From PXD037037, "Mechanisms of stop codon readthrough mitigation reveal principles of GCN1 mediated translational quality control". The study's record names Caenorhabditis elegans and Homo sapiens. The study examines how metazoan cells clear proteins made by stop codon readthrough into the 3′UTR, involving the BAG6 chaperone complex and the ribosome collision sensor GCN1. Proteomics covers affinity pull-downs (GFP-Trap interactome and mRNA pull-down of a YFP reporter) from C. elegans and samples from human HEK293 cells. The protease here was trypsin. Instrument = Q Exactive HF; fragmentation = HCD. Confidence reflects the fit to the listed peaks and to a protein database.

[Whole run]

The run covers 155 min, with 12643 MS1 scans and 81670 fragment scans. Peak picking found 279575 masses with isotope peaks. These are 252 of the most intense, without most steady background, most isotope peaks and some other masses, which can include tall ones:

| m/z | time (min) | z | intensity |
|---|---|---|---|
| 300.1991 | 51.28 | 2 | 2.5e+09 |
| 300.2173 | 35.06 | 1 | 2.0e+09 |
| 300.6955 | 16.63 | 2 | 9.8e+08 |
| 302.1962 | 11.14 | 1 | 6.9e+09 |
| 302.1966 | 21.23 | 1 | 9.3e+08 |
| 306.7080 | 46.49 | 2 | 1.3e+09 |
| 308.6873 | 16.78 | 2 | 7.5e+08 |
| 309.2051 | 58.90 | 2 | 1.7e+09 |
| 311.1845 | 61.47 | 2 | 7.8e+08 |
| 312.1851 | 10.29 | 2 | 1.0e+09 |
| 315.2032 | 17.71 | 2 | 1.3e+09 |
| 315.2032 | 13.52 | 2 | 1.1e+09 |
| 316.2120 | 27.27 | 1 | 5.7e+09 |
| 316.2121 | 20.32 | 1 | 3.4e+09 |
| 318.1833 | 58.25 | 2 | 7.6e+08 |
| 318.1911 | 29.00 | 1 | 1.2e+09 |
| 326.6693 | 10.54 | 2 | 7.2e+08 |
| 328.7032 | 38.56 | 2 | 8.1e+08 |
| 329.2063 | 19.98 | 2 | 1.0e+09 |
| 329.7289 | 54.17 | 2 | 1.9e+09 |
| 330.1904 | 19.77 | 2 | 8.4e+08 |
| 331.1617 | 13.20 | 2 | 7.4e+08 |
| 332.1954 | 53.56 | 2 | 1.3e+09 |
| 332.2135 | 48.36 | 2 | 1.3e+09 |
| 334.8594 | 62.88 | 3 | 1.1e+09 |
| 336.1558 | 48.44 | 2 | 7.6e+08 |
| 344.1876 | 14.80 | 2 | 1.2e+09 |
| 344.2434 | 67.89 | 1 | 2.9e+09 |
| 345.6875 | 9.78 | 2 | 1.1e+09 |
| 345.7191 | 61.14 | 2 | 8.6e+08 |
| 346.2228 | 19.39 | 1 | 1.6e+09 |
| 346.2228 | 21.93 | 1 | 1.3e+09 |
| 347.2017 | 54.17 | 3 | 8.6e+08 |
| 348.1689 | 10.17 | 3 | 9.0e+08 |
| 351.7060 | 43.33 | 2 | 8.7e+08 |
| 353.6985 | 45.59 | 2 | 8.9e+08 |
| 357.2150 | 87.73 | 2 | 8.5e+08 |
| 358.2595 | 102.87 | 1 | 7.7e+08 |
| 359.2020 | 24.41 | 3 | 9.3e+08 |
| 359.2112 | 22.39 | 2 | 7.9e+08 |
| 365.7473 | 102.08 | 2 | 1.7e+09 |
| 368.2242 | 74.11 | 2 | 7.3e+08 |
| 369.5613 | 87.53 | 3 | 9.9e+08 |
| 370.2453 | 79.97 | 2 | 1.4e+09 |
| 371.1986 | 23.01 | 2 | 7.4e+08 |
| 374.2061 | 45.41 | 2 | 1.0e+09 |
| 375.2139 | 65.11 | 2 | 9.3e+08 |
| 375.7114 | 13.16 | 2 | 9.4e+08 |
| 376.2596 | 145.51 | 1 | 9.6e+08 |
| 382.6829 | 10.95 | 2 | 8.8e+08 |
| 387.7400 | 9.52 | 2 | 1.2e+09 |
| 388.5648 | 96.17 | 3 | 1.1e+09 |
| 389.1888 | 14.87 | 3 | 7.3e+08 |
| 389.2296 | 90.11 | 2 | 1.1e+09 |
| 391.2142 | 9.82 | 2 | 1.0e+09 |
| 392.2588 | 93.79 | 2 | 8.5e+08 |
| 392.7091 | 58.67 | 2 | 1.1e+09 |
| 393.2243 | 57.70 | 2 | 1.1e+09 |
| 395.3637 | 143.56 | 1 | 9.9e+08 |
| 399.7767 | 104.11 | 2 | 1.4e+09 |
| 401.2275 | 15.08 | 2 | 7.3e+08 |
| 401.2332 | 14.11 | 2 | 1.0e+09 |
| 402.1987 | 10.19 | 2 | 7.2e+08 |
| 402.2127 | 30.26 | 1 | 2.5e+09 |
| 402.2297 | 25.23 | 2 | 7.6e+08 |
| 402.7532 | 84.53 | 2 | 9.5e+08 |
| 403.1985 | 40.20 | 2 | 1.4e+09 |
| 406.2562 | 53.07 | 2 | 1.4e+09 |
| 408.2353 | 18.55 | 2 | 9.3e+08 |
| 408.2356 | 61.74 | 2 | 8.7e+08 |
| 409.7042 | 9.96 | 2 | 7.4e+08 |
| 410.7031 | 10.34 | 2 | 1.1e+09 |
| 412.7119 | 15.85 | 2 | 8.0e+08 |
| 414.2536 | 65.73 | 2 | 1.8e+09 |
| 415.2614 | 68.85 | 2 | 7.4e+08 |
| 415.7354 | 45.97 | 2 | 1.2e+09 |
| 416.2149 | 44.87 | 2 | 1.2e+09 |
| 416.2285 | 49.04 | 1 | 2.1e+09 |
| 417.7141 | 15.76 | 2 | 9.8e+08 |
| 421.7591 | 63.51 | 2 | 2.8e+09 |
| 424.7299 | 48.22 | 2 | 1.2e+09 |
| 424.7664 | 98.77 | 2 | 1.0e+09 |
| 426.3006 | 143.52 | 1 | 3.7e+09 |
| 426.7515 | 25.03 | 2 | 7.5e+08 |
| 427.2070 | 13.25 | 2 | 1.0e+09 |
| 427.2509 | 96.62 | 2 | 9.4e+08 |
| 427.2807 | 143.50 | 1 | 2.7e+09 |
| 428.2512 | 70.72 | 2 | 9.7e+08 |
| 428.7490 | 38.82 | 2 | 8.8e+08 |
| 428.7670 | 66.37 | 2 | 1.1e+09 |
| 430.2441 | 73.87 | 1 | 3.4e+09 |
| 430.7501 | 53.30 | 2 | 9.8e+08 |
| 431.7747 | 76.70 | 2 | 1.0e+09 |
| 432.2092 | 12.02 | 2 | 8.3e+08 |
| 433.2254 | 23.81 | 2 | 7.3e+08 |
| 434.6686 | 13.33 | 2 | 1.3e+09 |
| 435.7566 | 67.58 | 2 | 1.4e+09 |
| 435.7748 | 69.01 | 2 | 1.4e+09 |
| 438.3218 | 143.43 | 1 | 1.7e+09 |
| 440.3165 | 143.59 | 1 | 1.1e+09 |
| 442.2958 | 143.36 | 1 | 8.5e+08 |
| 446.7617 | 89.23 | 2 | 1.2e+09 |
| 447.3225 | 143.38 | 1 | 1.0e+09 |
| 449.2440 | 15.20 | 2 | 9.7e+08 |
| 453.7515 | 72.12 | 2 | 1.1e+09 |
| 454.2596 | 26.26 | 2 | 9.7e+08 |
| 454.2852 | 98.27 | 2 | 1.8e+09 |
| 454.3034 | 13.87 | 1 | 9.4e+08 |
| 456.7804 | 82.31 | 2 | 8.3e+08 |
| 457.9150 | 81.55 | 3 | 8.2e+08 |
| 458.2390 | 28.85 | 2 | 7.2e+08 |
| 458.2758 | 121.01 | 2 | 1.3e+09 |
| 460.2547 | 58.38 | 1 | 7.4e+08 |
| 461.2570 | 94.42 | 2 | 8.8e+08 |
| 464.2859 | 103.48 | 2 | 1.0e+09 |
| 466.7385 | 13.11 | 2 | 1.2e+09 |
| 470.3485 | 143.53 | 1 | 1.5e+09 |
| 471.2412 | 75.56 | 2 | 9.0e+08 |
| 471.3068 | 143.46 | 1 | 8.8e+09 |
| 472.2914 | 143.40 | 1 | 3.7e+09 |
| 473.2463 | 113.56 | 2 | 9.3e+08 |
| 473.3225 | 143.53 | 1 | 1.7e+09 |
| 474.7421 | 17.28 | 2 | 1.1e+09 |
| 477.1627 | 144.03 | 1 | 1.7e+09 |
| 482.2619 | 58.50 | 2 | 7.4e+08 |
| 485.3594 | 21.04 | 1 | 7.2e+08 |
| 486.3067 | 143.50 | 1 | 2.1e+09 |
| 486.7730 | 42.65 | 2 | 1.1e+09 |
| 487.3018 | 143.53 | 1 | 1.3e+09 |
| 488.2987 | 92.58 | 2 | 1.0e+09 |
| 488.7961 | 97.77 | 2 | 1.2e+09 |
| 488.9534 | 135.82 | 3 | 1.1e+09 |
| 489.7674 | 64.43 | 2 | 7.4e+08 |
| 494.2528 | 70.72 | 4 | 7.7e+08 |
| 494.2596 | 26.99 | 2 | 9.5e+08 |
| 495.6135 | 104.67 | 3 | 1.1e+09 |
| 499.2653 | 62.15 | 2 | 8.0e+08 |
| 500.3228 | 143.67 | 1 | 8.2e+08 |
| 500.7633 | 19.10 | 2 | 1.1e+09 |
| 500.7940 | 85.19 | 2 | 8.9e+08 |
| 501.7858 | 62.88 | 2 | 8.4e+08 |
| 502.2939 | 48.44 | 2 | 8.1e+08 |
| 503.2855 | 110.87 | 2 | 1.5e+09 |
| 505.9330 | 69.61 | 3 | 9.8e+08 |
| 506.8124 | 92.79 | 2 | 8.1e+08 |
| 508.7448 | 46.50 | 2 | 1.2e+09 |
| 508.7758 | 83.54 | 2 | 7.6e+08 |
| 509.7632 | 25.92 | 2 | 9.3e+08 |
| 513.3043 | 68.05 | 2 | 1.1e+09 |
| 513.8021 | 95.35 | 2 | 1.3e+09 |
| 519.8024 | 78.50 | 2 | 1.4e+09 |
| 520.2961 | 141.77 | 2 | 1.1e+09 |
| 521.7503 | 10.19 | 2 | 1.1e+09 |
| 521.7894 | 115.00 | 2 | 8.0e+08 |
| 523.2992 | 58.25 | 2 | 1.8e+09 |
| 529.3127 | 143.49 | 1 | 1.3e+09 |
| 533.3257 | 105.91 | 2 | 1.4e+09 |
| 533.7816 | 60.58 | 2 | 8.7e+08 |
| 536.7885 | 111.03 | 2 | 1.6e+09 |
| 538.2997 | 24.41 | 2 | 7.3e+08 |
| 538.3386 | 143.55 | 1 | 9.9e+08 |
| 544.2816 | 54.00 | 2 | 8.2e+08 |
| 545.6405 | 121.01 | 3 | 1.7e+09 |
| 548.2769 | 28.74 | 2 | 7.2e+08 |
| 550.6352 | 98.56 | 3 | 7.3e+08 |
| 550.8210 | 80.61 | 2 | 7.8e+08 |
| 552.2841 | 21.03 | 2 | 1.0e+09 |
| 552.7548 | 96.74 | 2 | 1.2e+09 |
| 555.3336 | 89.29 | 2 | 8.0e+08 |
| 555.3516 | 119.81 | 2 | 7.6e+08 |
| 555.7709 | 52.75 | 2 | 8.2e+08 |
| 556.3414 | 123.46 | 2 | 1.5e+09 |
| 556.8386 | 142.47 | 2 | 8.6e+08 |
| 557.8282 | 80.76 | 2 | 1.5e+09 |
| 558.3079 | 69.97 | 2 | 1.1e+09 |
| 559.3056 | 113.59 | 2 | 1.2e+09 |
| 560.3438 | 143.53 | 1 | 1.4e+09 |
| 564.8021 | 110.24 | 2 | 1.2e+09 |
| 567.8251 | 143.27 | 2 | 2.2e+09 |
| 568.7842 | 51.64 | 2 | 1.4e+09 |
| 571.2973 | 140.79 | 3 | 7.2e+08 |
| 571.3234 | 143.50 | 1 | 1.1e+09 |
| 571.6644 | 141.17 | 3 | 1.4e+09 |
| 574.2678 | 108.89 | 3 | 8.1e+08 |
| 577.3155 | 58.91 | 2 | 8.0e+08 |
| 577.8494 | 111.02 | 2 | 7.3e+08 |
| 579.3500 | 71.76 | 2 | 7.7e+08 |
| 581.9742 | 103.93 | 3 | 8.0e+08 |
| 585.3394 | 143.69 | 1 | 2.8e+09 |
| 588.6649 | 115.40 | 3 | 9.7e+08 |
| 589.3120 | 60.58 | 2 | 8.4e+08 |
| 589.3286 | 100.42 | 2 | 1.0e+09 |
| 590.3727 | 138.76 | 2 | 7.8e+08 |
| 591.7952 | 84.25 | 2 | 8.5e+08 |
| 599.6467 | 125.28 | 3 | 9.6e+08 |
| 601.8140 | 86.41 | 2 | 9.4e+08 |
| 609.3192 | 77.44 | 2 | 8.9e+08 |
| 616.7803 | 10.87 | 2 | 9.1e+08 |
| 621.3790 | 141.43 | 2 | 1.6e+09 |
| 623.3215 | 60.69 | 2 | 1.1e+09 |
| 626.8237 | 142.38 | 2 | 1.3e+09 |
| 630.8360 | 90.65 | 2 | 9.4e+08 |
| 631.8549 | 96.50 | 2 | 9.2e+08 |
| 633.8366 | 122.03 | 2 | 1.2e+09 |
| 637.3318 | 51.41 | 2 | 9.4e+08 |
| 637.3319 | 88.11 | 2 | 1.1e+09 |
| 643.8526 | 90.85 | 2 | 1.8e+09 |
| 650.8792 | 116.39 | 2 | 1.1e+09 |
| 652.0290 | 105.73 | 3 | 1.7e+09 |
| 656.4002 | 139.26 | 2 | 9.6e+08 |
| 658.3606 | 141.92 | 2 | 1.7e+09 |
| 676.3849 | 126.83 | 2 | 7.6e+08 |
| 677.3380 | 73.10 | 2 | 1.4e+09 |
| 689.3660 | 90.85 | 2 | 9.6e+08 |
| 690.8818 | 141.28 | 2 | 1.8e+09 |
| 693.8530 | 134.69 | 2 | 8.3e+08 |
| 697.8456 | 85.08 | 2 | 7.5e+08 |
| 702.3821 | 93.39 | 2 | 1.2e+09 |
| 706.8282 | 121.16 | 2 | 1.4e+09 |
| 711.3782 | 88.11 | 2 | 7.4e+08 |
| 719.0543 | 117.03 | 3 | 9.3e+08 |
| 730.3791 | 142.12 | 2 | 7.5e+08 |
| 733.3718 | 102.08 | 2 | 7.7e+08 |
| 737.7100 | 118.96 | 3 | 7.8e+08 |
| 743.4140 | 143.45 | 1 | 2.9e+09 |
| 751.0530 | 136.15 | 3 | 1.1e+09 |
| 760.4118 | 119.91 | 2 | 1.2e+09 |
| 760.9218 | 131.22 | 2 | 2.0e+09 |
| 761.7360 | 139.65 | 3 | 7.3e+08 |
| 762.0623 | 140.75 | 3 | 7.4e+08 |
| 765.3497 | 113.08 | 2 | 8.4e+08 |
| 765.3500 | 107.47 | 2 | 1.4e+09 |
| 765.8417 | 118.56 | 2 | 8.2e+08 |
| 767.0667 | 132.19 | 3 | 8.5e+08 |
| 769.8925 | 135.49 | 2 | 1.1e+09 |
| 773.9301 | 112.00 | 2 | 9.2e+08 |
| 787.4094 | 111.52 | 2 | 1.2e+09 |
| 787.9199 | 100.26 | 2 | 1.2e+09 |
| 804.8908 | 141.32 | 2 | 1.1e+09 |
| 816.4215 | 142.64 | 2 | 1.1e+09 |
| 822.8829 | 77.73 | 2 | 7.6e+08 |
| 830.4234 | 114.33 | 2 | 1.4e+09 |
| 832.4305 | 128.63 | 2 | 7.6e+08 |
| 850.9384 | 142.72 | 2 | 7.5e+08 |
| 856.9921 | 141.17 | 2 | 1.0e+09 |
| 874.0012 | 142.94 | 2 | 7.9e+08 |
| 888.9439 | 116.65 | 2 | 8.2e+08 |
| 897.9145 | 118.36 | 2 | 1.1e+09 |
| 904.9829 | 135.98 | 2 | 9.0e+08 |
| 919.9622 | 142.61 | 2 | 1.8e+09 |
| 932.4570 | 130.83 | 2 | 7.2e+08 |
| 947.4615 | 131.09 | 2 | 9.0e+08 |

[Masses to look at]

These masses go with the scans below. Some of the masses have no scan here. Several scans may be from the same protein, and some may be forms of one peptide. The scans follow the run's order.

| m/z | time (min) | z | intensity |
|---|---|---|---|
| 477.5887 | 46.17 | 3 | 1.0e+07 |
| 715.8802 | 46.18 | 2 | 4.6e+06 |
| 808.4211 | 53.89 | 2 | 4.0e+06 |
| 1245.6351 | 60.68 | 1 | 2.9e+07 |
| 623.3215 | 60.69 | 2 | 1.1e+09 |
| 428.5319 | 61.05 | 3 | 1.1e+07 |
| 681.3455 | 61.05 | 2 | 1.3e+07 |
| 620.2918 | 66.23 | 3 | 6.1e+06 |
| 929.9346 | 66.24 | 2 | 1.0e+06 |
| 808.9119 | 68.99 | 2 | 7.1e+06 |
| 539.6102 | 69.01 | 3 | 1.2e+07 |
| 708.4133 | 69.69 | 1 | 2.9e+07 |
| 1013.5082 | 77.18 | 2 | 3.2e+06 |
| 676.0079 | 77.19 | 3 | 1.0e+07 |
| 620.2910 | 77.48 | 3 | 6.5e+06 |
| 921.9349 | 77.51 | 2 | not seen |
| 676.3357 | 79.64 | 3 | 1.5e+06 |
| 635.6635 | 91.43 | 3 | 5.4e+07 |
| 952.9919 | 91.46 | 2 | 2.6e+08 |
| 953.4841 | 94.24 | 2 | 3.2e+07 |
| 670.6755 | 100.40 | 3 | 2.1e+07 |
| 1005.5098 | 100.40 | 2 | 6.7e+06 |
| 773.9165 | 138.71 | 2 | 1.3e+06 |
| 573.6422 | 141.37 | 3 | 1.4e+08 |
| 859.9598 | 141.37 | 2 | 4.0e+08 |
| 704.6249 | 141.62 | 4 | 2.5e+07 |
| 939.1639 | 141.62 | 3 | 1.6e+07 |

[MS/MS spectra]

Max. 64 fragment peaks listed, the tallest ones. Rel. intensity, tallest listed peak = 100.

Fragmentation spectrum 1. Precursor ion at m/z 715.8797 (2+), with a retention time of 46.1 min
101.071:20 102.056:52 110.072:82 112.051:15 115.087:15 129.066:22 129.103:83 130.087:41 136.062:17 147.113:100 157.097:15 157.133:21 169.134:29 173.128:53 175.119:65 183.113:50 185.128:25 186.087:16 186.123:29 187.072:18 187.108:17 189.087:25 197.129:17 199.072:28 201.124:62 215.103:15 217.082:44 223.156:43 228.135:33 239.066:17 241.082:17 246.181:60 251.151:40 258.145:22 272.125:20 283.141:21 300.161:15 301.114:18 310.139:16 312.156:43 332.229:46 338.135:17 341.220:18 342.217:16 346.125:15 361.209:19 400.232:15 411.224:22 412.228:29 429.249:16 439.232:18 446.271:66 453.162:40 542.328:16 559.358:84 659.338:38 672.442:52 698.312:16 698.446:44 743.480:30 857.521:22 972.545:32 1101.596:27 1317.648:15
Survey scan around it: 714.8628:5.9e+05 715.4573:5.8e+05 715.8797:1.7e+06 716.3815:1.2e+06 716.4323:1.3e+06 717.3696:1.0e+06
Shortlist:
1) LSEEDNAILNK(+57.02)K (high, 90%)
Source protein: Small ribosomal subunit protein eS8 (rps-8, P48156)
Fragment annotation: 102.056 imm(E) | 129.103 y1-18 | 130.087 y1-17 | 147.113 y1 | 173.128 a2 | 183.113 b2-18 | 201.124 b2 | 301.114 internal DNA | 312.156 b3-18 | 332.229 y2 | 341.220 internal ILN | 346.125 internal SEE | 429.249 y3-17 | 446.271 y3 | 542.328 y4-17 | 559.358 y4 | 659.338 y11(2+) | 672.442 y5 | 743.480 y6 | 857.521 y7 | 972.545 y8 | 1101.596 y9

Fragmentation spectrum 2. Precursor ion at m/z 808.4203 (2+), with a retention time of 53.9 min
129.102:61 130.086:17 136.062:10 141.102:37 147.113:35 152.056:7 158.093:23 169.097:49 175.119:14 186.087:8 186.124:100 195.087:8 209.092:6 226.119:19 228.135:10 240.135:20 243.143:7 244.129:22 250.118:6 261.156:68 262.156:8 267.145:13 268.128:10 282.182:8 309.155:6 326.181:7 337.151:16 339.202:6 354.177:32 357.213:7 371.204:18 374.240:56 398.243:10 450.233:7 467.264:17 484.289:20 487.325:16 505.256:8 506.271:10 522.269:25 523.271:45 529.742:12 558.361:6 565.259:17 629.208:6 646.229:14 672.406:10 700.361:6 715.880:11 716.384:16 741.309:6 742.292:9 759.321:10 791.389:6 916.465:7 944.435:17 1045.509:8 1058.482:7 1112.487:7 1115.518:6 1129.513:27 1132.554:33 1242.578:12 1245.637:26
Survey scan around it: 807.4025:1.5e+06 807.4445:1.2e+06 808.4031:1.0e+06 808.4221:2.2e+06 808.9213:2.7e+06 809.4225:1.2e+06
Shortlist:
1) NAK(+57.02)LSEEDNAILNK (high, 90%)
Source protein: Small ribosomal subunit protein eS8 (rps-8, P48156)
Fragment annotation: 129.102 y1-18 | 130.086 y1-17 | 147.113 y1 | 158.093 a2 | 186.087 b2 | 228.135 internal LN | 243.143 y2-18 | 244.129 y2-17 | 261.156 y2 | 354.177 b3-17 | 357.213 y3-17 | 371.204 b3 | 374.240 y3 | 450.233 y8-17(2+) | 467.264 b4-17 | 484.289 b4 | 487.325 y4 | 529.742 b9(2+) | 558.361 y5 | 565.259 b10(2+) | 672.406 y6 | 700.361 b6 | 715.880 y12(2+) | 716.384 y12(2+) M+1 | 916.465 y8 | 944.435 b8 | 1045.509 y9 | 1058.482 b9 | 1112.487 b10-17 | 1115.518 y10-17 | 1129.513 b10 | 1132.554 y10 | 1245.637 y11

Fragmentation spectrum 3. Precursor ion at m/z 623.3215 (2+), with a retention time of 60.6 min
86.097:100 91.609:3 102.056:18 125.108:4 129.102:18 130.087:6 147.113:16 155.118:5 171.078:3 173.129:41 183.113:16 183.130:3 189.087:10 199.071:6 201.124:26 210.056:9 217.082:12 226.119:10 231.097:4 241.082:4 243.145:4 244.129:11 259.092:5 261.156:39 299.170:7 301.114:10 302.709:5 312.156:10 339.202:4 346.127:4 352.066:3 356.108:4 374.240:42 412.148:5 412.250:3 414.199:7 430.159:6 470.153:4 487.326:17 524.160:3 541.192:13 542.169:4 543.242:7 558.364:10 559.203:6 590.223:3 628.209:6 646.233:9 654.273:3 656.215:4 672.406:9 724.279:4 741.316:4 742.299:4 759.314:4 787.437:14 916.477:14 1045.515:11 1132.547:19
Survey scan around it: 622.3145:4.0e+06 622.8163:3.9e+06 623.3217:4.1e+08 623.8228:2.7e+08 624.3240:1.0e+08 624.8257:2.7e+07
Compared with scan 1, this peptide measures about 185.12 Da lighter. Recurring here: scan 1's b2 and y1. Shifted by that mass: scan 1's y3 to 261.156 (y2 here), y4 to 374.240 (y3 here), y5 to 487.326 (y4 here), y6 to 558.364 (y5 here), y7 to 672.406 (y6 here).
Shortlist:
1) LSEEDNAILNK (very high, 99%)
Source protein: Small ribosomal subunit protein eS8 (rps-8, P48156)
Fragment annotation: 86.097 imm(L/I) | 102.056 imm(E) | 129.102 y1-18 | 130.087 y1-17 | 147.113 y1 | 173.129 a2 | 183.113 b2-18 | 189.087 internal SE-28 | 199.071 internal SE-18 | 201.124 b2 | 217.082 internal SE | 231.097 internal EE-28 | 241.082 internal EE-18 | 243.145 y2-18 | 244.129 y2-17 | 259.092 internal EE | 261.156 y2 | 299.170 internal NAI | 301.114 internal DNA | 312.156 b3-18 | 346.127 internal SEE | 374.240 y3 | 414.199 internal DNAI | 430.159 internal EDNA | 487.326 y4 | 558.364 y5 | 672.406 y6 | 741.316 b7-18 | 742.299 b7-17 | 759.314 b7 | 787.437 y7 | 916.477 y8 | 1045.515 y9 | 1132.547 y10

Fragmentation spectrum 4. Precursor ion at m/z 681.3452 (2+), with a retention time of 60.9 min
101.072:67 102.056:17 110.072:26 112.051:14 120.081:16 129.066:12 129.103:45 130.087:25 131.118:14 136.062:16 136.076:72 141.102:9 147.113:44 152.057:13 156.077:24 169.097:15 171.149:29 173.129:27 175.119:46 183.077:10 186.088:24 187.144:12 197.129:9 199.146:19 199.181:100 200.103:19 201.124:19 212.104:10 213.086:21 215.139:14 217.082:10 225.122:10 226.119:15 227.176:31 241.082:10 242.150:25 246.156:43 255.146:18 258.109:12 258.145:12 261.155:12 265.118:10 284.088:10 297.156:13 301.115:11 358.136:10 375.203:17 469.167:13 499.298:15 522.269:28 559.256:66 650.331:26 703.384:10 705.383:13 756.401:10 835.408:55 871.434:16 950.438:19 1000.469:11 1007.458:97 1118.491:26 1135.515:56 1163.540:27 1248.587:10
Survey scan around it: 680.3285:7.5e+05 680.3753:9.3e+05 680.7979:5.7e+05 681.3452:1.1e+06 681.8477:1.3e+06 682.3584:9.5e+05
Shortlist:
1) ILQGDGQQFEAR (very high, 99%)
Source protein: NLPC_P60 domain-containing protein (CELE_H03A11.2, G5EFE3)
Fragment annotation: 101.072 imm(Q) | 102.056 imm(E) | 120.081 imm(F) | 175.119 y1 | 186.088 internal QG | 199.181 a2 | 227.176 b2 | 242.150 internal LQ | 246.156 y2 | 301.115 internal QGD | 358.136 internal QGDG | 375.203 y3 | 522.269 y4 | 559.256 y10-18(2+) | 650.331 y5 | 835.408 y7 | 950.438 y8 | 1007.458 y9 | 1118.491 y10-17 | 1135.515 y10 | 1248.587 y11

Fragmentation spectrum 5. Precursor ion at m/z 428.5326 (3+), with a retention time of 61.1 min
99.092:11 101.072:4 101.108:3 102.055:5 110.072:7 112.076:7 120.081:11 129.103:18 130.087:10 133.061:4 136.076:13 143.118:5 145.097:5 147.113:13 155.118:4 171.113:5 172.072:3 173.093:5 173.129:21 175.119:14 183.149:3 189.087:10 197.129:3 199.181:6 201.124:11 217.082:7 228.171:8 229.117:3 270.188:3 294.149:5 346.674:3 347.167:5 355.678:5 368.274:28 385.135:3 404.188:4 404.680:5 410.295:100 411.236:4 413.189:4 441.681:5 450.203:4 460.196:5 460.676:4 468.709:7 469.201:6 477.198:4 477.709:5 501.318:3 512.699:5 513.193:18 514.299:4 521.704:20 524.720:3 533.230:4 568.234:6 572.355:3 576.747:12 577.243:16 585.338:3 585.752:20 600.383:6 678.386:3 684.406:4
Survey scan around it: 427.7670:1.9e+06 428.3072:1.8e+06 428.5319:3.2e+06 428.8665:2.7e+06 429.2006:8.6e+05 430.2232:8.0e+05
Relative to scan 1, the neutral mass is about 147.17 Da lighter. Shared peaks include scan 1's b2 and y1. Moved by the same mass, divided by the ion's charge: that scan's y11(2+) to 585.752 (y10(2+) here).
Shortlist:
1) LSEEDNAILNK with a calcium ion in place of two protons (+37.947 Da) (unlocalised) (high, 90%)
Source protein: Small ribosomal subunit protein eS8 (rps-8, P48156)
Fragment annotation: 101.108 imm(K) | 102.055 imm(E) | 129.103 y1-18 | 130.087 y1-17 | 147.113 y1 | 173.129 a2 | 201.124 b2 | 404.188 y7-18(2+) | 404.680 y7-17(2+) | 413.189 y7(2+) | 468.709 y8-18(2+) | 469.201 y8-17(2+) | 533.230 y9-18(2+) | 576.747 y10-18(2+) | 577.243 y10-17(2+) | 585.752 y10(2+)

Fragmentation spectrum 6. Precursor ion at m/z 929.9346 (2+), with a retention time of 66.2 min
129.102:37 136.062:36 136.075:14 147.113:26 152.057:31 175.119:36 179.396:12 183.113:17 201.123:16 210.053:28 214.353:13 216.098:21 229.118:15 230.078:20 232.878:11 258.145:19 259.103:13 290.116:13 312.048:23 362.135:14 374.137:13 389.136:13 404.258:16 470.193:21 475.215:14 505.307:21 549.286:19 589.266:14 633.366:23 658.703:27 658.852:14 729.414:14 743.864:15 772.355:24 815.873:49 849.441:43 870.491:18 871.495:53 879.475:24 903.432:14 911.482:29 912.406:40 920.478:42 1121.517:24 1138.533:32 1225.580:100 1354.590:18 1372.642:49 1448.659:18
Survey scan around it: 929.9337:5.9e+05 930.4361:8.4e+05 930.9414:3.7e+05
Shortlist:
1) LDSGNFSW(+31.99)ASEQTTRK (high, 90%)
Source protein: Small ribosomal subunit protein eS8 (rps-8, P48156)
Fragment annotation: 129.102 y1-18 | 147.113 y1 | 201.123 a2 | 229.118 b2 | 259.103 internal SGN | 404.258 y3 | 470.193 b5-17 | 505.307 y4 | 633.366 y5 | 772.355 y13(2+) | 815.873 y14(2+) | 849.441 y7 | 920.478 y8 | 1121.517 y9-17 | 1138.533 y9 | 1225.580 y10 | 1372.642 y11

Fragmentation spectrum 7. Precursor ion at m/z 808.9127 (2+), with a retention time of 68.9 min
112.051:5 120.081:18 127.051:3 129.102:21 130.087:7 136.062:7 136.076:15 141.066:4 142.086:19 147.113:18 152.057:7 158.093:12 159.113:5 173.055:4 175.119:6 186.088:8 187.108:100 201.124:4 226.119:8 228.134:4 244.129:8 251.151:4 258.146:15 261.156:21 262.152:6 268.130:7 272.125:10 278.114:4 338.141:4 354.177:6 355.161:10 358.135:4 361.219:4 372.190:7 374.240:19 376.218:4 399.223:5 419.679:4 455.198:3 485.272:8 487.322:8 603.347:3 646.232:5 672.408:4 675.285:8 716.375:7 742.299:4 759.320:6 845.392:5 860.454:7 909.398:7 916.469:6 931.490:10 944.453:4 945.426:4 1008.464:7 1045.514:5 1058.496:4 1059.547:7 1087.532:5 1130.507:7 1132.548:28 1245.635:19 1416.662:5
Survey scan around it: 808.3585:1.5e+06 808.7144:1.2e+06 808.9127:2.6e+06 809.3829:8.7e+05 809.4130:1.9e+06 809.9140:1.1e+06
Compared with scan 2, this peptide measures about 0.98 Da heavier. Shared peaks include scan 2's y2, y3, y4, y6, y8, y9, y10 and y11. Moved by the same mass, divided by the ion's charge: scan 2's b3 to 372.190, b4 to 485.272, b8 to 945.426, b10 to 1130.507, y12(2+) to 716.375.
Shortlist:
1) NAK(+58.01)LSEEDNAILNK (moderate, 75%)
2) something unlisted (very low, 25%)
Source protein: Small ribosomal subunit protein eS8 (rps-8, P48156), if the peptide is right
Fragment annotation: 129.102 y1-18 | 130.087 y1-17 | 147.113 y1 | 158.093 a2 | 186.088 b2 | 244.129 y2-17 | 261.156 y2 | 354.177 b3-18 | 355.161 b3-17 | 372.190 b3 | 374.240 y3 | 485.272 b4 | 487.322 y4 | 672.408 y6 | 716.375 y12(2+) | 916.469 y8 | 945.426 b8 | 1045.514 y9 | 1130.507 b10 | 1132.548 y10 | 1245.635 y11

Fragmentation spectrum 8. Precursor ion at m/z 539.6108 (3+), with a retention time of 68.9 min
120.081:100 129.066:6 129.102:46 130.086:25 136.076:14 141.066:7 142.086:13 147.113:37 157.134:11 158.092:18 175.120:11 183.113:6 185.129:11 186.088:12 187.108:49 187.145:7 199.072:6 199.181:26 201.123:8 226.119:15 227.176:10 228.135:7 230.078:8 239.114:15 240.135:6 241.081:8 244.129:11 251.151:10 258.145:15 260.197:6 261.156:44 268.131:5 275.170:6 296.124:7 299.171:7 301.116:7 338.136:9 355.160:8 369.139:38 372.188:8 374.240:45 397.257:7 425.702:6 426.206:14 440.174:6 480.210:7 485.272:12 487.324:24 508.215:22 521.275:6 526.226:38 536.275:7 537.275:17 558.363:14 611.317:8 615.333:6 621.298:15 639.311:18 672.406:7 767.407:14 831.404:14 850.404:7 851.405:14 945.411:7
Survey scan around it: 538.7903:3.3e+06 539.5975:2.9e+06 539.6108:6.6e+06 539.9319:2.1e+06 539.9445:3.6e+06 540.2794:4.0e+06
Compared with scan 2, this peptide measures about 0.98 Da heavier. The peaks in common include scan 2's b2, y1, y2, y3, y4, y5 and y6. Shifted by that mass: scan 2's b3 to 372.188, b4 to 485.272, b8 to 945.411.
Shortlist:
1) NAK(+58.01)LSEEDNAILNK (moderate, 75%)
2) something unlisted (very low, 25%)
Source protein: Small ribosomal subunit protein eS8 (rps-8, P48156), if the peptide is right
Fragment annotation: 129.102 y1-18 | 130.086 y1-17 | 147.113 y1 | 158.092 a2 | 186.088 b2 | 244.129 y2-17 | 261.156 y2 | 299.171 internal NAI | 301.116 internal DNA | 355.160 b3-17 | 372.188 b3 | 374.240 y3 | 485.272 b4 | 487.324 y4 | 558.363 y5 | 672.406 y6 | 945.411 b8

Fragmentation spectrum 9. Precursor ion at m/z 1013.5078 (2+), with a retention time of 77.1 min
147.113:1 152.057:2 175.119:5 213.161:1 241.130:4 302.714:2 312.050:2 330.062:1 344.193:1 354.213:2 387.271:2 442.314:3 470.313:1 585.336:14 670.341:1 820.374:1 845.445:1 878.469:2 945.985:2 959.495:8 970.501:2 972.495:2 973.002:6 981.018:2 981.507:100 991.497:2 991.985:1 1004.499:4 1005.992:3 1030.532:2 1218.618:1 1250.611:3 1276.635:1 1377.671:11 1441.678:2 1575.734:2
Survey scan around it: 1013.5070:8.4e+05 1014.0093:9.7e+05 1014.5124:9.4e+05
Shortlist:
1) TRIVDTM(+15.99)YNATNNELVR (high, 90%)
Source protein: Small ribosomal subunit protein eS8 (rps-8, P48156)
Fragment annotation: 175.119 y1 | 241.130 b2-17 | 354.213 b3-17 | 387.271 y3 | 442.314 a4 | 470.313 b4 | 585.336 b5 | 820.374 b14(2+) | 845.445 y7 | 981.507 parent-64(2+) | 1004.499 parent-18(2+) | 1030.532 y9 | 1218.618 b11-64 | 1276.635 y11-64 | 1377.671 y12-64 | 1441.678 y12 | 1575.734 b14-64

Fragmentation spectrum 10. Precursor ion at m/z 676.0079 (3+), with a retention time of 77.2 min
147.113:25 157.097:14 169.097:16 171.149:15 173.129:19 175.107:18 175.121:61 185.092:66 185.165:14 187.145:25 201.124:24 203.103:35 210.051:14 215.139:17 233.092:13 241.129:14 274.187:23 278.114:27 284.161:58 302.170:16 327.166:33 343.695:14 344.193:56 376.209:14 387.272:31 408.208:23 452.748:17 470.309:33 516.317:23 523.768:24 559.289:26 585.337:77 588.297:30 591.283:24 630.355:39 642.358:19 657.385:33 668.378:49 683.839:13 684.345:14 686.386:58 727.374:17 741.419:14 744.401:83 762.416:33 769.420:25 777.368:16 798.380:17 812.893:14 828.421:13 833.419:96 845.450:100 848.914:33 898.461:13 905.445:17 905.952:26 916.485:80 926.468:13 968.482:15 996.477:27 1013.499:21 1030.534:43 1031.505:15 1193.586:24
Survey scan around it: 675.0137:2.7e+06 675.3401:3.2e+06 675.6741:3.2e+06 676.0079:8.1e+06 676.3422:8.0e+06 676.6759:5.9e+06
The same neutral mass as scan 9, at another charge and at about the same time. The peaks in common include scan 9's b4, b5, y1, y3, y7 and y9.
Shortlist:
1) TRIVDTM(+15.99)YNATNNELVR (very high, 99%)
Source protein: Small ribosomal subunit protein eS8 (rps-8, P48156)
Fragment annotation: 175.121 y1 | 241.129 b2-17 | 274.187 y2 | 278.114 internal YN | 284.161 b5-18(2+) | 343.695 b6(2+) | 387.272 y3 | 408.208 b7-18(2+) | 470.309 b4 | 516.317 y4 | 585.337 b5 | 588.297 y10-18(2+) | 591.283 b10(2+) | 630.355 y5 | 668.378 b6-18 | 686.386 b6 | 727.374 y6-17 | 744.401 y6 | 769.420 b7-64 | 828.421 y7-17 | 833.419 b7 | 845.450 y7 | 898.461 y8-18 | 916.485 y8 | 968.482 a8 | 996.477 b8 | 1013.499 y9-17 | 1030.534 y9 | 1193.586 y10

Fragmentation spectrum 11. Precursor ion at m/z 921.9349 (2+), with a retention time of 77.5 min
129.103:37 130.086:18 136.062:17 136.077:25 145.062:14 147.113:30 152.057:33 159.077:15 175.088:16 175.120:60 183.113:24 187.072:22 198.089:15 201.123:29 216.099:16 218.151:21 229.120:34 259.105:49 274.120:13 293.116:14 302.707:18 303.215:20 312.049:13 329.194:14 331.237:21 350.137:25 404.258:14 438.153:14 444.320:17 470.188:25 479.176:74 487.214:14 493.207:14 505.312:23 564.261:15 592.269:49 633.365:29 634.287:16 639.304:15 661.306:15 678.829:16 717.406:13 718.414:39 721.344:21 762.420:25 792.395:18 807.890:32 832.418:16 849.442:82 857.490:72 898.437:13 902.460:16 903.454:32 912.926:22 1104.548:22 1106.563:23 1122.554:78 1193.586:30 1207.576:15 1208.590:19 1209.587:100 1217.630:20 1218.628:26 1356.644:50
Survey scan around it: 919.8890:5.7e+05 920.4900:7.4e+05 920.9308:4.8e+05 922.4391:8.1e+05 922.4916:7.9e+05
Relative to scan 6, the neutral mass is about 16.00 Da lighter. Shared peaks include scan 6's b2, y1, y3, y4, y5 and y7. Shifted by that mass, divided by the ion's charge: scan 6's y9 to 1122.554, y10 to 1209.587, y11 to 1356.644, y14(2+) to 807.890.
Shortlist:
1) LDSGNFSW(+15.99)ASEQTTRK (moderate, 75%)
2) something unlisted (very low, 25%)
Source protein: Small ribosomal subunit protein eS8 (rps-8, P48156), if the peptide is right
Fragment annotation: 129.103 y1-18 | 130.086 y1-17 | 145.062 internal SG | 147.113 y1 | 159.077 internal AS | 201.123 a2 | 229.120 b2 | 259.105 internal SGN | 274.120 internal W(+15.99)A | 303.215 y2 | 404.258 y3 | 470.188 b5-17 | 487.214 b5 | 505.312 y4 | 633.365 y5 | 634.287 b6 | 678.829 y11(2+) | 762.420 y6 | 807.890 y14(2+) | 832.418 y7-17 | 849.442 y7 | 902.460 y8-18 | 903.454 y8-17 | 912.926 parent-18(2+) | 1104.548 y9-18 | 1122.554 y9 | 1209.587 y10 | 1356.644 y11

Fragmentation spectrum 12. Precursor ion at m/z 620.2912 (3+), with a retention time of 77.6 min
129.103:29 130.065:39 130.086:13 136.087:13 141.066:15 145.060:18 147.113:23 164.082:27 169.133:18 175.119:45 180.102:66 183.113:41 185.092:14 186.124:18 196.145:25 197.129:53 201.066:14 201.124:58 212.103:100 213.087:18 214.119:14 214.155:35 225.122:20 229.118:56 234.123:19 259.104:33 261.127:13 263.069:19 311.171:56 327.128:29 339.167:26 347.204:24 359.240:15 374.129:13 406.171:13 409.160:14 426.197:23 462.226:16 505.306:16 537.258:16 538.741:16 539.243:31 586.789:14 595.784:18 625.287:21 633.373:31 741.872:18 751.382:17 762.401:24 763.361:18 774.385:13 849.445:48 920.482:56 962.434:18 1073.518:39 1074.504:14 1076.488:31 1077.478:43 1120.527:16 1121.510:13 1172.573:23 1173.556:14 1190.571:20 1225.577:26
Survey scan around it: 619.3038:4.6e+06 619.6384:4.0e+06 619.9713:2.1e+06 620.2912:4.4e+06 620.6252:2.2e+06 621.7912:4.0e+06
The same neutral mass as scan 6, at another charge, but 11 min later. The peaks in common include that scan's b2, y1, y4, y5, y7, y8 and y10.
Shortlist:
1) LDSGNFSW(+31.99)ASEQTTRK (high, 90%)
Source protein: Small ribosomal subunit protein eS8 (rps-8, P48156)
Fragment annotation: 129.103 y1-18 | 130.086 y1-17 | 147.113 y1 | 201.124 a2 | 229.118 b2 | 259.104 internal SGN | 374.129 internal DSGN | 406.171 internal SGNF | 505.306 y4 | 633.373 y5 | 762.401 y6 | 763.361 y13-18(2+) | 849.445 y7 | 920.482 y8 | 1120.527 y9-18 | 1121.510 y9-17 | 1225.577 y10

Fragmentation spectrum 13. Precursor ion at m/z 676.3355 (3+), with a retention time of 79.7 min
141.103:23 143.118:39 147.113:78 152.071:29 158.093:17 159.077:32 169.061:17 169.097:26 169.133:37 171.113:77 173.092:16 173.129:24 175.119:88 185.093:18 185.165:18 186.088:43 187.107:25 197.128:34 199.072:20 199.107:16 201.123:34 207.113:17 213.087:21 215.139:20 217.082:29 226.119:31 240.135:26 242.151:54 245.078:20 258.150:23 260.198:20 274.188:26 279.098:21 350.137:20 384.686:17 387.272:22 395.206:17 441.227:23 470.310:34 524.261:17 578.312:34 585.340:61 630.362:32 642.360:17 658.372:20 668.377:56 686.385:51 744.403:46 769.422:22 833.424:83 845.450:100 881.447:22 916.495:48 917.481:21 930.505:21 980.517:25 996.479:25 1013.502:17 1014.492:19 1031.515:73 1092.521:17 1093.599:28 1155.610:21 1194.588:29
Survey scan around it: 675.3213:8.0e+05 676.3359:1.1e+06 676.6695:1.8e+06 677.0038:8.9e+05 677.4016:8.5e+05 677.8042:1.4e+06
Relative to scan 10, this peptide measures about 0.98 Da heavier. Shared peaks include that scan's b8, y1, y2, y3, y5, y6, y7 and y8. Shifted by that mass: scan 10's y9 to 1031.515, y10 to 1194.588.
Shortlist:
1) TRIVDTM(+15.99)YN(+0.98)ATNNELVR (very high, 98%)
Source protein: Small ribosomal subunit protein eS8 (rps-8, P48156)
Fragment annotation: 158.093 y1-17 | 173.092 internal AT | 175.119 y1 | 199.072 internal DT-18 | 217.082 internal DT | 274.188 y2 | 279.098 internal YN(+0.98) | 350.137 internal YN(+0.98)A | 387.272 y3 | 470.310 b4 | 585.340 b5 | 630.362 y5 | 668.377 b6-18 | 686.385 b6 | 744.403 y6 | 769.422 b7-64 | 833.424 b7 | 845.450 y7 | 916.495 y8 | 996.479 b8 | 1013.502 y9-18 | 1014.492 y9-17 | 1031.515 y9 | 1194.588 y10

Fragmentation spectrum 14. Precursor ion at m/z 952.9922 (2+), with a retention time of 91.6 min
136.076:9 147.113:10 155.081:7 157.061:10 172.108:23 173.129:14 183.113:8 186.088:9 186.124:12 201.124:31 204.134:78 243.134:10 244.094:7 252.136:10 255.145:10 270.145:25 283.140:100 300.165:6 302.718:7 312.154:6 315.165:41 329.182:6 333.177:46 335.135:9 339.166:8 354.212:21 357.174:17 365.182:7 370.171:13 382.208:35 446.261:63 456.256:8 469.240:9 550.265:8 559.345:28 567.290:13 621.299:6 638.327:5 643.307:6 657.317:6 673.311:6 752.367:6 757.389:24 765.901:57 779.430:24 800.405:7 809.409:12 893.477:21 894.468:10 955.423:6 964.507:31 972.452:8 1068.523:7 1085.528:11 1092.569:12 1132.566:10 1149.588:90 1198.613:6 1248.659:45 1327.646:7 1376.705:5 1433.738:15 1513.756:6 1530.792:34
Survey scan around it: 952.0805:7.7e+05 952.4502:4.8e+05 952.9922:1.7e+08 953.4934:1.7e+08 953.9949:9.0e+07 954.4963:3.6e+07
Shortlist:
1) ISSSPGQVGQANGYILEGK (very high, 99%)
Source protein: Small ribosomal subunit protein eS8 (rps-8, P48156)
Fragment annotation: 136.076 imm(Y) | 147.113 y1 | 155.081 internal PG | 173.129 a2 | 183.113 b2-18 | 186.088 internal GQ | 186.124 y2-18 | 201.124 b2 | 204.134 y2 | 243.134 internal LE | 270.145 b3-18 | 283.140 internal PGQ | 315.165 y3-18 | 333.177 y3 | 335.135 internal NGY | 357.174 b4-18 | 370.171 internal SPGQ | 382.208 internal PGQV | 446.261 y4 | 559.345 y5 | 567.290 internal PGQVGQ | 657.317 b7 | 757.389 y15-17(2+) | 765.901 y15(2+) | 779.430 y7 | 800.405 y16-18(2+) | 809.409 y16(2+) | 893.477 y8 | 964.507 y9 | 1092.569 y10 | 1132.566 y11-17 | 1149.588 y11 | 1248.659 y12 | 1376.705 y13 | 1433.738 y14 | 1513.756 y15-17 | 1530.792 y15

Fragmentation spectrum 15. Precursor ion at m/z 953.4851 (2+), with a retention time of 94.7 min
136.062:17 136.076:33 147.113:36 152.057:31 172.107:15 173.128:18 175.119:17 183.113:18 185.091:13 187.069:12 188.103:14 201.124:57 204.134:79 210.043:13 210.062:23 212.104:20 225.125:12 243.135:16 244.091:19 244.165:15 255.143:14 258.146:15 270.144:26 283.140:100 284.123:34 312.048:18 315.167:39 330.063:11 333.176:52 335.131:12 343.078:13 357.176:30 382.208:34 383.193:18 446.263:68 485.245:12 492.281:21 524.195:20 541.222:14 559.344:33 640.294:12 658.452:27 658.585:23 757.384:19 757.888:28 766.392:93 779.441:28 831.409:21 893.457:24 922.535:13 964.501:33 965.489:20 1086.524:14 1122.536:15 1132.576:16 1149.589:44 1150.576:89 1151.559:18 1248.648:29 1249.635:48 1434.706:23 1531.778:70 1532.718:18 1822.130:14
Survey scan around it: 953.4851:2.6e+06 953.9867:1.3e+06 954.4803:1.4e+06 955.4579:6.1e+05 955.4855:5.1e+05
Shortlist:
1) ISSSPGQ(+0.98)VGQANGYILEGK (low, 40%)
2) ISSSPGQVGQAN(+0.98)GYILEGK (very low, 35%)
3) ISSSPGQVGQ(+0.98)ANGYILEGK (very low, 20%)
Too few site-determining ions to place the modification firmly.
Source protein: Small ribosomal subunit protein eS8 (rps-8, P48156)
Fragment annotation (best match): 136.076 imm(Y) | 147.113 y1 | 173.128 a2 | 183.113 b2-18 | 185.091 internal SP | 201.124 b2 | 204.134 y2 | 225.125 internal LE-18 | 243.135 internal LE | 270.144 b3-18 | 284.123 internal PGQ(+0.98) | 315.167 y3-18 | 333.176 y3 | 357.176 b4-18 | 383.193 internal PGQ(+0.98)V | 446.263 y4 | 559.344 y5 | 640.294 b7-18 | 757.384 b8 | 757.888 y15-17(2+) | 766.392 y15(2+) | 779.441 y7 | 893.457 y8 | 964.501 y9 | 1132.576 y11-17 | 1149.589 y11 | 1248.648 y12 | 1434.706 y14 | 1531.778 y15

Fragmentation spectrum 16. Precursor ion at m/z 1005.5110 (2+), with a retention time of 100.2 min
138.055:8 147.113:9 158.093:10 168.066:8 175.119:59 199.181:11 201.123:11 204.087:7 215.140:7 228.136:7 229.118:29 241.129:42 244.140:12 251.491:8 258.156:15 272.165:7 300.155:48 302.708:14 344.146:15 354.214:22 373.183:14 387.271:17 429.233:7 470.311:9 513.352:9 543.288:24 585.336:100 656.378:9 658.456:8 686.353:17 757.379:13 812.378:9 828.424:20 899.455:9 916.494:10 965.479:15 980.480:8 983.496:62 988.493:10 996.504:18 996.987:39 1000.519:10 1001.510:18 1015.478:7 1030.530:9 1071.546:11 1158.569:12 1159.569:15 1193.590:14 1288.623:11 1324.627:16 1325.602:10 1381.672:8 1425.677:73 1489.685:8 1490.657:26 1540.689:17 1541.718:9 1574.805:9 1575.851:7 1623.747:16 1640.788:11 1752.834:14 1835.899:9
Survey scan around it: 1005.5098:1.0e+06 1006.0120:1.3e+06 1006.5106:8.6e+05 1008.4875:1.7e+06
Against scan 9, the neutral mass is about 15.99 Da lighter. Shared peaks include that scan's b4, b5, y1, y3 and y9. Shifted by that mass, divided by the ion's charge: scan 9's b14(2+) to 812.378, y12 to 1425.677.
Shortlist:
1) TRIVDTMYNATNNELVR (very high, 99%)
Source protein: Small ribosomal subunit protein eS8 (rps-8, P48156)
Fragment annotation: 158.093 y1-17 | 175.119 y1 | 241.129 b2-17 | 258.156 b2 | 354.214 b3-17 | 387.271 y3 | 429.233 internal IVDT | 470.311 b4 | 585.336 b5 | 812.378 b14(2+) | 828.424 y7-17 | 899.455 y8-17 | 916.494 y8 | 980.480 b8 | 996.504 parent-18(2+) | 996.987 parent-17(2+) | 1030.530 y9 | 1193.590 y10 | 1324.627 y11 | 1425.677 y12 | 1540.689 y13 | 1623.747 b14 | 1752.834 y15 | 1835.899 b16

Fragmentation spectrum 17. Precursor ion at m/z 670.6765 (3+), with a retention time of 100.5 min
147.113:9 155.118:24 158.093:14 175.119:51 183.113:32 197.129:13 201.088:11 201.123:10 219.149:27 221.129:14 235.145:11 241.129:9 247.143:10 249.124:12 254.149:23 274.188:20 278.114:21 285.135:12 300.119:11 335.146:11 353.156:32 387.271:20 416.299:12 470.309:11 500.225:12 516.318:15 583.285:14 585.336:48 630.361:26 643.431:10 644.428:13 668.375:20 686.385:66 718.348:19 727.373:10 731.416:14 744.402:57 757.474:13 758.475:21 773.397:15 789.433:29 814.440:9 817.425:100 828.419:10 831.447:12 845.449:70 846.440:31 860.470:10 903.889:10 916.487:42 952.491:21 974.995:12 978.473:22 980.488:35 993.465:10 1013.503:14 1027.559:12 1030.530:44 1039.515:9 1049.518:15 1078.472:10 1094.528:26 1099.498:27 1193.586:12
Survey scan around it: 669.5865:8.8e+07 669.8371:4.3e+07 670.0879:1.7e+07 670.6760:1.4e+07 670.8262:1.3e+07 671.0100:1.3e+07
Same neutral mass as scan 16, in a different charge state and at about the same time. The peaks in common include scan 16's b4, b5, b8, y1, y3, y8, y9 and y10.
Shortlist:
1) TRIVDTMYNATNNELVR (very high, 99%)
Source protein: Small ribosomal subunit protein eS8 (rps-8, P48156)
Fragment annotation: 158.093 y1-17 | 175.119 y1 | 241.129 b2-17 | 274.188 y2 | 278.114 internal YN | 387.271 y3 | 470.309 b4 | 516.318 y4 | 583.285 b10(2+) | 585.336 b5 | 630.361 y5 | 668.375 b6-18 | 686.385 b6 | 727.373 y6-17 | 744.402 y6 | 789.433 a7 | 817.425 b7 | 828.419 y7-17 | 845.449 y7 | 916.487 y8 | 952.491 a8 | 980.488 b8 | 1013.503 y9-17 | 1030.530 y9 | 1094.528 b9 | 1193.586 y10
Another precursor seems to contribute: TNHFVEGGDFGNREDQINNLLRK, 4+, precursor 669.09. Ions: 147.113 y1 | 353.156 b3 | 416.299 y3 | 500.225 b4 | 643.431 y5 | 757.474 y6

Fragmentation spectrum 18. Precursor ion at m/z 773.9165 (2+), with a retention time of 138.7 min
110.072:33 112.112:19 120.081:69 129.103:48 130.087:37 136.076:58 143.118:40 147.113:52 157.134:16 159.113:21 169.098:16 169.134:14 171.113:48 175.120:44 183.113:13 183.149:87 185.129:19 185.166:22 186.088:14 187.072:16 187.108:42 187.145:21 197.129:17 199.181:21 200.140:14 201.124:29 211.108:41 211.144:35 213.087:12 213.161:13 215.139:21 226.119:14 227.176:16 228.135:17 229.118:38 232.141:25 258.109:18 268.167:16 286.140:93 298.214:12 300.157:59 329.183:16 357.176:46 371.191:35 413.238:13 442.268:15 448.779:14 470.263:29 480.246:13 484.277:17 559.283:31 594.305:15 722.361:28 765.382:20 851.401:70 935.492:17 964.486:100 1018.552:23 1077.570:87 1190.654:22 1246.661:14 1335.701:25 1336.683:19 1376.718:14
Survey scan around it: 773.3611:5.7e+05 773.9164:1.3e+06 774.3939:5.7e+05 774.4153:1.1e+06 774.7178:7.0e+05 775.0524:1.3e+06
Shortlist:
1) AVDALLIEQFNTGR (very high, 99%)
Source protein: Small ribosomal subunit protein eS8 (rps-8, P48156)
Fragment annotation: 120.081 imm(F) | 143.118 a2 | 171.113 b2 | 175.120 y1 | 232.141 y2 | 286.140 b3 | 298.214 internal ALL | 300.157 internal DAL | 329.183 a4 | 357.176 b4 | 371.191 internal IEQ | 413.238 internal DALL | 442.268 a5 | 470.263 b5 | 484.277 internal LIEQ | 594.305 y5 | 722.361 y6 | 851.401 y7 | 964.486 y8 | 1077.570 y9 | 1190.654 y10 | 1376.718 y12

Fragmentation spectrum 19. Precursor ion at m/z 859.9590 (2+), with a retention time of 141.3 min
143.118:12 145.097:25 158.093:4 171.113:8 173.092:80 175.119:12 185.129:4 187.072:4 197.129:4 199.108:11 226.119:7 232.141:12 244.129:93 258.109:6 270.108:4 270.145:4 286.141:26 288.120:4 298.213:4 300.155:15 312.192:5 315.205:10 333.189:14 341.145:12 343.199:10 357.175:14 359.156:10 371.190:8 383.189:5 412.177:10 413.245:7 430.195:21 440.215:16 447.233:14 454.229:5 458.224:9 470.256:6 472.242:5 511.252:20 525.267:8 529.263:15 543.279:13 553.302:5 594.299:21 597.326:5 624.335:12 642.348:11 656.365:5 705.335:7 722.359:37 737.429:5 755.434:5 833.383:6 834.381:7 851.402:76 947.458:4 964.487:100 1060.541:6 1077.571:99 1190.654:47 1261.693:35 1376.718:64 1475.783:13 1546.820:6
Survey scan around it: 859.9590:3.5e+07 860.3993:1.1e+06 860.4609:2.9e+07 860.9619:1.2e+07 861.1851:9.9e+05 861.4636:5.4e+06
Against scan 18, the neutral mass is about 172.08 Da heavier. Recurring here: that scan's y2, y5, y6, y7, y8, y9, y10 and y12. Shifted by that mass: scan 18's b2 to 343.199 (b4 here), b3 to 458.224 (b5 here), b4 to 529.263 (b6 here), b5 to 642.348 (b7 here).
Shortlist:
1) TAAVDALLIEQFNTGR (very high, 99%)
Source protein: Small ribosomal subunit protein eS8 (rps-8, P48156)
Fragment annotation: 143.118 internal AV-28 | 145.097 a2 | 158.093 y1-17 | 171.113 internal AV | 173.092 b2 | 175.119 y1 | 185.129 internal AL | 187.072 internal DA | 226.119 b3-18 | 232.141 y2 | 244.129 b3 | 258.109 internal EQ | 286.141 internal AVD | 298.213 internal ALL | 300.155 internal DAL | 315.205 a4 | 333.189 y3 | 343.199 b4 | 357.175 internal AAVD | 440.215 b5-18 | 447.233 y4 | 458.224 b5 | 511.252 b6-18 | 529.263 b6 | 594.299 y5 | 624.335 b7-18 | 642.348 b7 | 705.335 y6-17 | 722.359 y6 | 755.434 b8 | 834.381 y7-17 | 851.402 y7 | 947.458 y8-17 | 964.487 y8 | 1060.541 y9-17 | 1077.571 y9 | 1190.654 y10 | 1261.693 y11 | 1376.718 y12 | 1475.783 y13 | 1546.820 y14

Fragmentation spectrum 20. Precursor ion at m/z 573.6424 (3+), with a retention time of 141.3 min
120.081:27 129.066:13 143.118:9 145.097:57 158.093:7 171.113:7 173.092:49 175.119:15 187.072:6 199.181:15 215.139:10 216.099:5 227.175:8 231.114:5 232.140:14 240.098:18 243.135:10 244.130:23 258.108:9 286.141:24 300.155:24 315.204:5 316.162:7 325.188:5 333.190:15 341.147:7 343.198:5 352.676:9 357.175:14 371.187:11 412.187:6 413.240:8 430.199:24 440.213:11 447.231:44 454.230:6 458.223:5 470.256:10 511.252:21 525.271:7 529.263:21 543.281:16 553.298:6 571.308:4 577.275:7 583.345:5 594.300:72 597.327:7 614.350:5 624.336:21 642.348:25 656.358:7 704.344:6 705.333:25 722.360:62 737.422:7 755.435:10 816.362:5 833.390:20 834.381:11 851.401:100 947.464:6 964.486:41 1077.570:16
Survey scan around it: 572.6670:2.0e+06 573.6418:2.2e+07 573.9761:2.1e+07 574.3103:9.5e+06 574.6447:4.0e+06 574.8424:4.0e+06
The same neutral mass as scan 19, in a different charge state and at about the same time. Shared peaks include scan 19's y2, y3, y4, y5, y6, y7, y8 and y9.
Shortlist:
1) TAAVDALLIEQFNTGR (very high, 99%)
Source protein: Small ribosomal subunit protein eS8 (rps-8, P48156)
Fragment annotation: 120.081 imm(F) | 143.118 internal AV-28 | 145.097 a2 | 158.093 y1-17 | 171.113 internal AV | 173.092 b2 | 175.119 y1 | 187.072 internal DA | 199.181 internal LL-28 | 215.139 internal IE-28 | 216.099 internal NT | 227.175 internal LL | 232.140 y2 | 240.098 internal EQ-18 | 243.135 internal IE | 244.130 b3 | 258.108 internal EQ | 286.141 internal AVD | 300.155 internal DAL | 315.204 a4 | 316.162 y3-17 | 325.188 b4-18 | 333.190 y3 | 343.198 b4 | 352.676 y6-18(2+) | 357.175 internal AAVD | 413.240 internal DALL | 440.213 b5-18 | 447.231 y4 | 458.223 b5 | 511.252 b6-18 | 529.263 b6 | 577.275 y5-17 | 594.300 y5 | 614.350 a7 | 624.336 b7-18 | 642.348 b7 | 704.344 y6-18 | 705.333 y6-17 | 722.360 y6 | 737.422 b8-18 | 755.435 b8 | 833.390 y7-18 | 834.381 y7-17 | 851.401 y7 | 947.464 y8-17 | 964.486 y8 | 1077.570 y9

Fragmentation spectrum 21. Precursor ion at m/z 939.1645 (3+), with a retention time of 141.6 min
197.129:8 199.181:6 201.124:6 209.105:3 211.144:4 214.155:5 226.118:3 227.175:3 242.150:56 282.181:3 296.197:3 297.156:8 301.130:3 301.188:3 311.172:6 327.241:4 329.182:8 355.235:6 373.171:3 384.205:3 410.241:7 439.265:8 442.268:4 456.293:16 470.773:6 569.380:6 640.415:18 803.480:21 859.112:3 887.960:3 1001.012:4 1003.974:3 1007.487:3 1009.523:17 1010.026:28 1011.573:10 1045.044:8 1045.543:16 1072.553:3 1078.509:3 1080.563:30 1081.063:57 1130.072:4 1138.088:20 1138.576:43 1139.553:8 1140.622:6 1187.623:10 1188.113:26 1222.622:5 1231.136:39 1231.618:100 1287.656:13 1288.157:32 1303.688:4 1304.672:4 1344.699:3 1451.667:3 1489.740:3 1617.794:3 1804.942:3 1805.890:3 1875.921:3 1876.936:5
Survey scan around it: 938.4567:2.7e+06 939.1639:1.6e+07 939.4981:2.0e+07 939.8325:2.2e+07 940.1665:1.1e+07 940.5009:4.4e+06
Shortlist:
1) GAIISVDAAPFRQWYEAHYALPLAR (very high, 99%)
Source protein: Small ribosomal subunit protein eS8 (rps-8, P48156)
Fragment annotation: 199.181 internal II-28 | 201.124 internal IS | 209.105 internal AH | 211.144 internal LP | 214.155 a3 | 227.175 internal II | 242.150 b3 | 282.181 internal ALP | 301.130 internal HY | 327.241 a4 | 355.235 b4 | 373.171 internal SVDA | 439.265 y4-17 | 442.268 b5 | 456.293 y4 | 470.773 y8(2+) | 569.380 y5 | 640.415 y6 | 803.480 y7 | 1001.012 y16-17(2+) | 1009.523 y16(2+) | 1010.026 y16(2+) M+1 | 1011.573 y9 | 1045.044 y17(2+) | 1045.543 y17(2+) M+1 | 1080.563 y18(2+) | 1081.063 y18(2+) M+1 | 1138.088 y19(2+) | 1140.622 y10 | 1187.623 y20(2+) | 1222.622 y21-17(2+) | 1231.136 y21(2+) | 1287.656 y22(2+) | 1288.157 y22(2+) M+1 | 1303.688 y11 | 1489.740 y12 | 1617.794 y13 | 1875.921 b17 | 1876.936 b17 M+1

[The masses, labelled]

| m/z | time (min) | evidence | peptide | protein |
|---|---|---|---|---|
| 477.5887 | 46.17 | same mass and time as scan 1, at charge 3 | LSEEDNAILNK(+57.02)K | rps-8 |
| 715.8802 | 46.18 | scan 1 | LSEEDNAILNK(+57.02)K | rps-8 |
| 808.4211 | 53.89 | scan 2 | NAK(+57.02)LSEEDNAILNK | rps-8 |
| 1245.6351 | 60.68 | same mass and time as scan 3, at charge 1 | LSEEDNAILNK | rps-8 |
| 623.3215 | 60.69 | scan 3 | LSEEDNAILNK | rps-8 |
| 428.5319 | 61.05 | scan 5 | LSEEDNAILNK + a calcium ion in place of two protons (+37.947 Da) (site open) | rps-8 |
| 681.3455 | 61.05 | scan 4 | ILQGDGQQFEAR | NLPC_P60 domain-containing protein (G5EFE3) |
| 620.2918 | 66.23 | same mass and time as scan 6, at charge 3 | LDSGNFSW(+31.99)ASEQTTRK | rps-8 |
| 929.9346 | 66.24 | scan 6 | LDSGNFSW(+31.99)ASEQTTRK | rps-8 |
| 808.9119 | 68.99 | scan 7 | NAK(+58.01)LSEEDNAILNK (uncertain) | rps-8, if the peptide is right |
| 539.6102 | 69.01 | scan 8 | NAK(+58.01)LSEEDNAILNK (uncertain) | rps-8, if the peptide is right |
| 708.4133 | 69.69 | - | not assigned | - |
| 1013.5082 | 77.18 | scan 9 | TRIVDTM(+15.99)YNATNNELVR | rps-8 |
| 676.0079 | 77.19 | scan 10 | TRIVDTM(+15.99)YNATNNELVR | rps-8 |
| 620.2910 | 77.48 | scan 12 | LDSGNFSW(+31.99)ASEQTTRK | rps-8 |
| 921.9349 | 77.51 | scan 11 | LDSGNFSW(+15.99)ASEQTTRK (uncertain) | rps-8, if the peptide is right |
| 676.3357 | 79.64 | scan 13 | TRIVDTM(+15.99)YN(+0.98)ATNNELVR | rps-8 |
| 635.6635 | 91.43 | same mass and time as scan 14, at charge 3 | ISSSPGQVGQANGYILEGK | rps-8 |
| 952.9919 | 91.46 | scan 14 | ISSSPGQVGQANGYILEGK | rps-8 |
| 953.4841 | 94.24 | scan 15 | ISSSPGQ(+0.98)VGQANGYILEGK (site uncertain) | rps-8 |
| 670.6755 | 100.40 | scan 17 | TRIVDTMYNATNNELVR | rps-8 |
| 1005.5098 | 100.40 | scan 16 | TRIVDTMYNATNNELVR | rps-8 |
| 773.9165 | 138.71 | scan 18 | AVDALLIEQFNTGR | rps-8 |
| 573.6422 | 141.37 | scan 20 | TAAVDALLIEQFNTGR | rps-8 |
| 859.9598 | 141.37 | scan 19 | TAAVDALLIEQFNTGR | rps-8 |
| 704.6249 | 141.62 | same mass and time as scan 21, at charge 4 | GAIISVDAAPFRQWYEAHYALPLAR | rps-8 |
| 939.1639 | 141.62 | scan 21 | GAIISVDAAPFRQWYEAHYALPLAR | rps-8 |

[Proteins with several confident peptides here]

- Scans 1, 2, 3, 5, 6, 9, 10, 12, 13, 14, 15, 16, 17, 18, 19, 20 and 21: 9 peptides of Small ribosomal subunit protein eS8 (rps-8, P48156). These scans cover residues 60-92, 99-123, 126-140, 155-170 and 175-193 of its 208 residues. Scans 7, 8 and 11 may belong here too.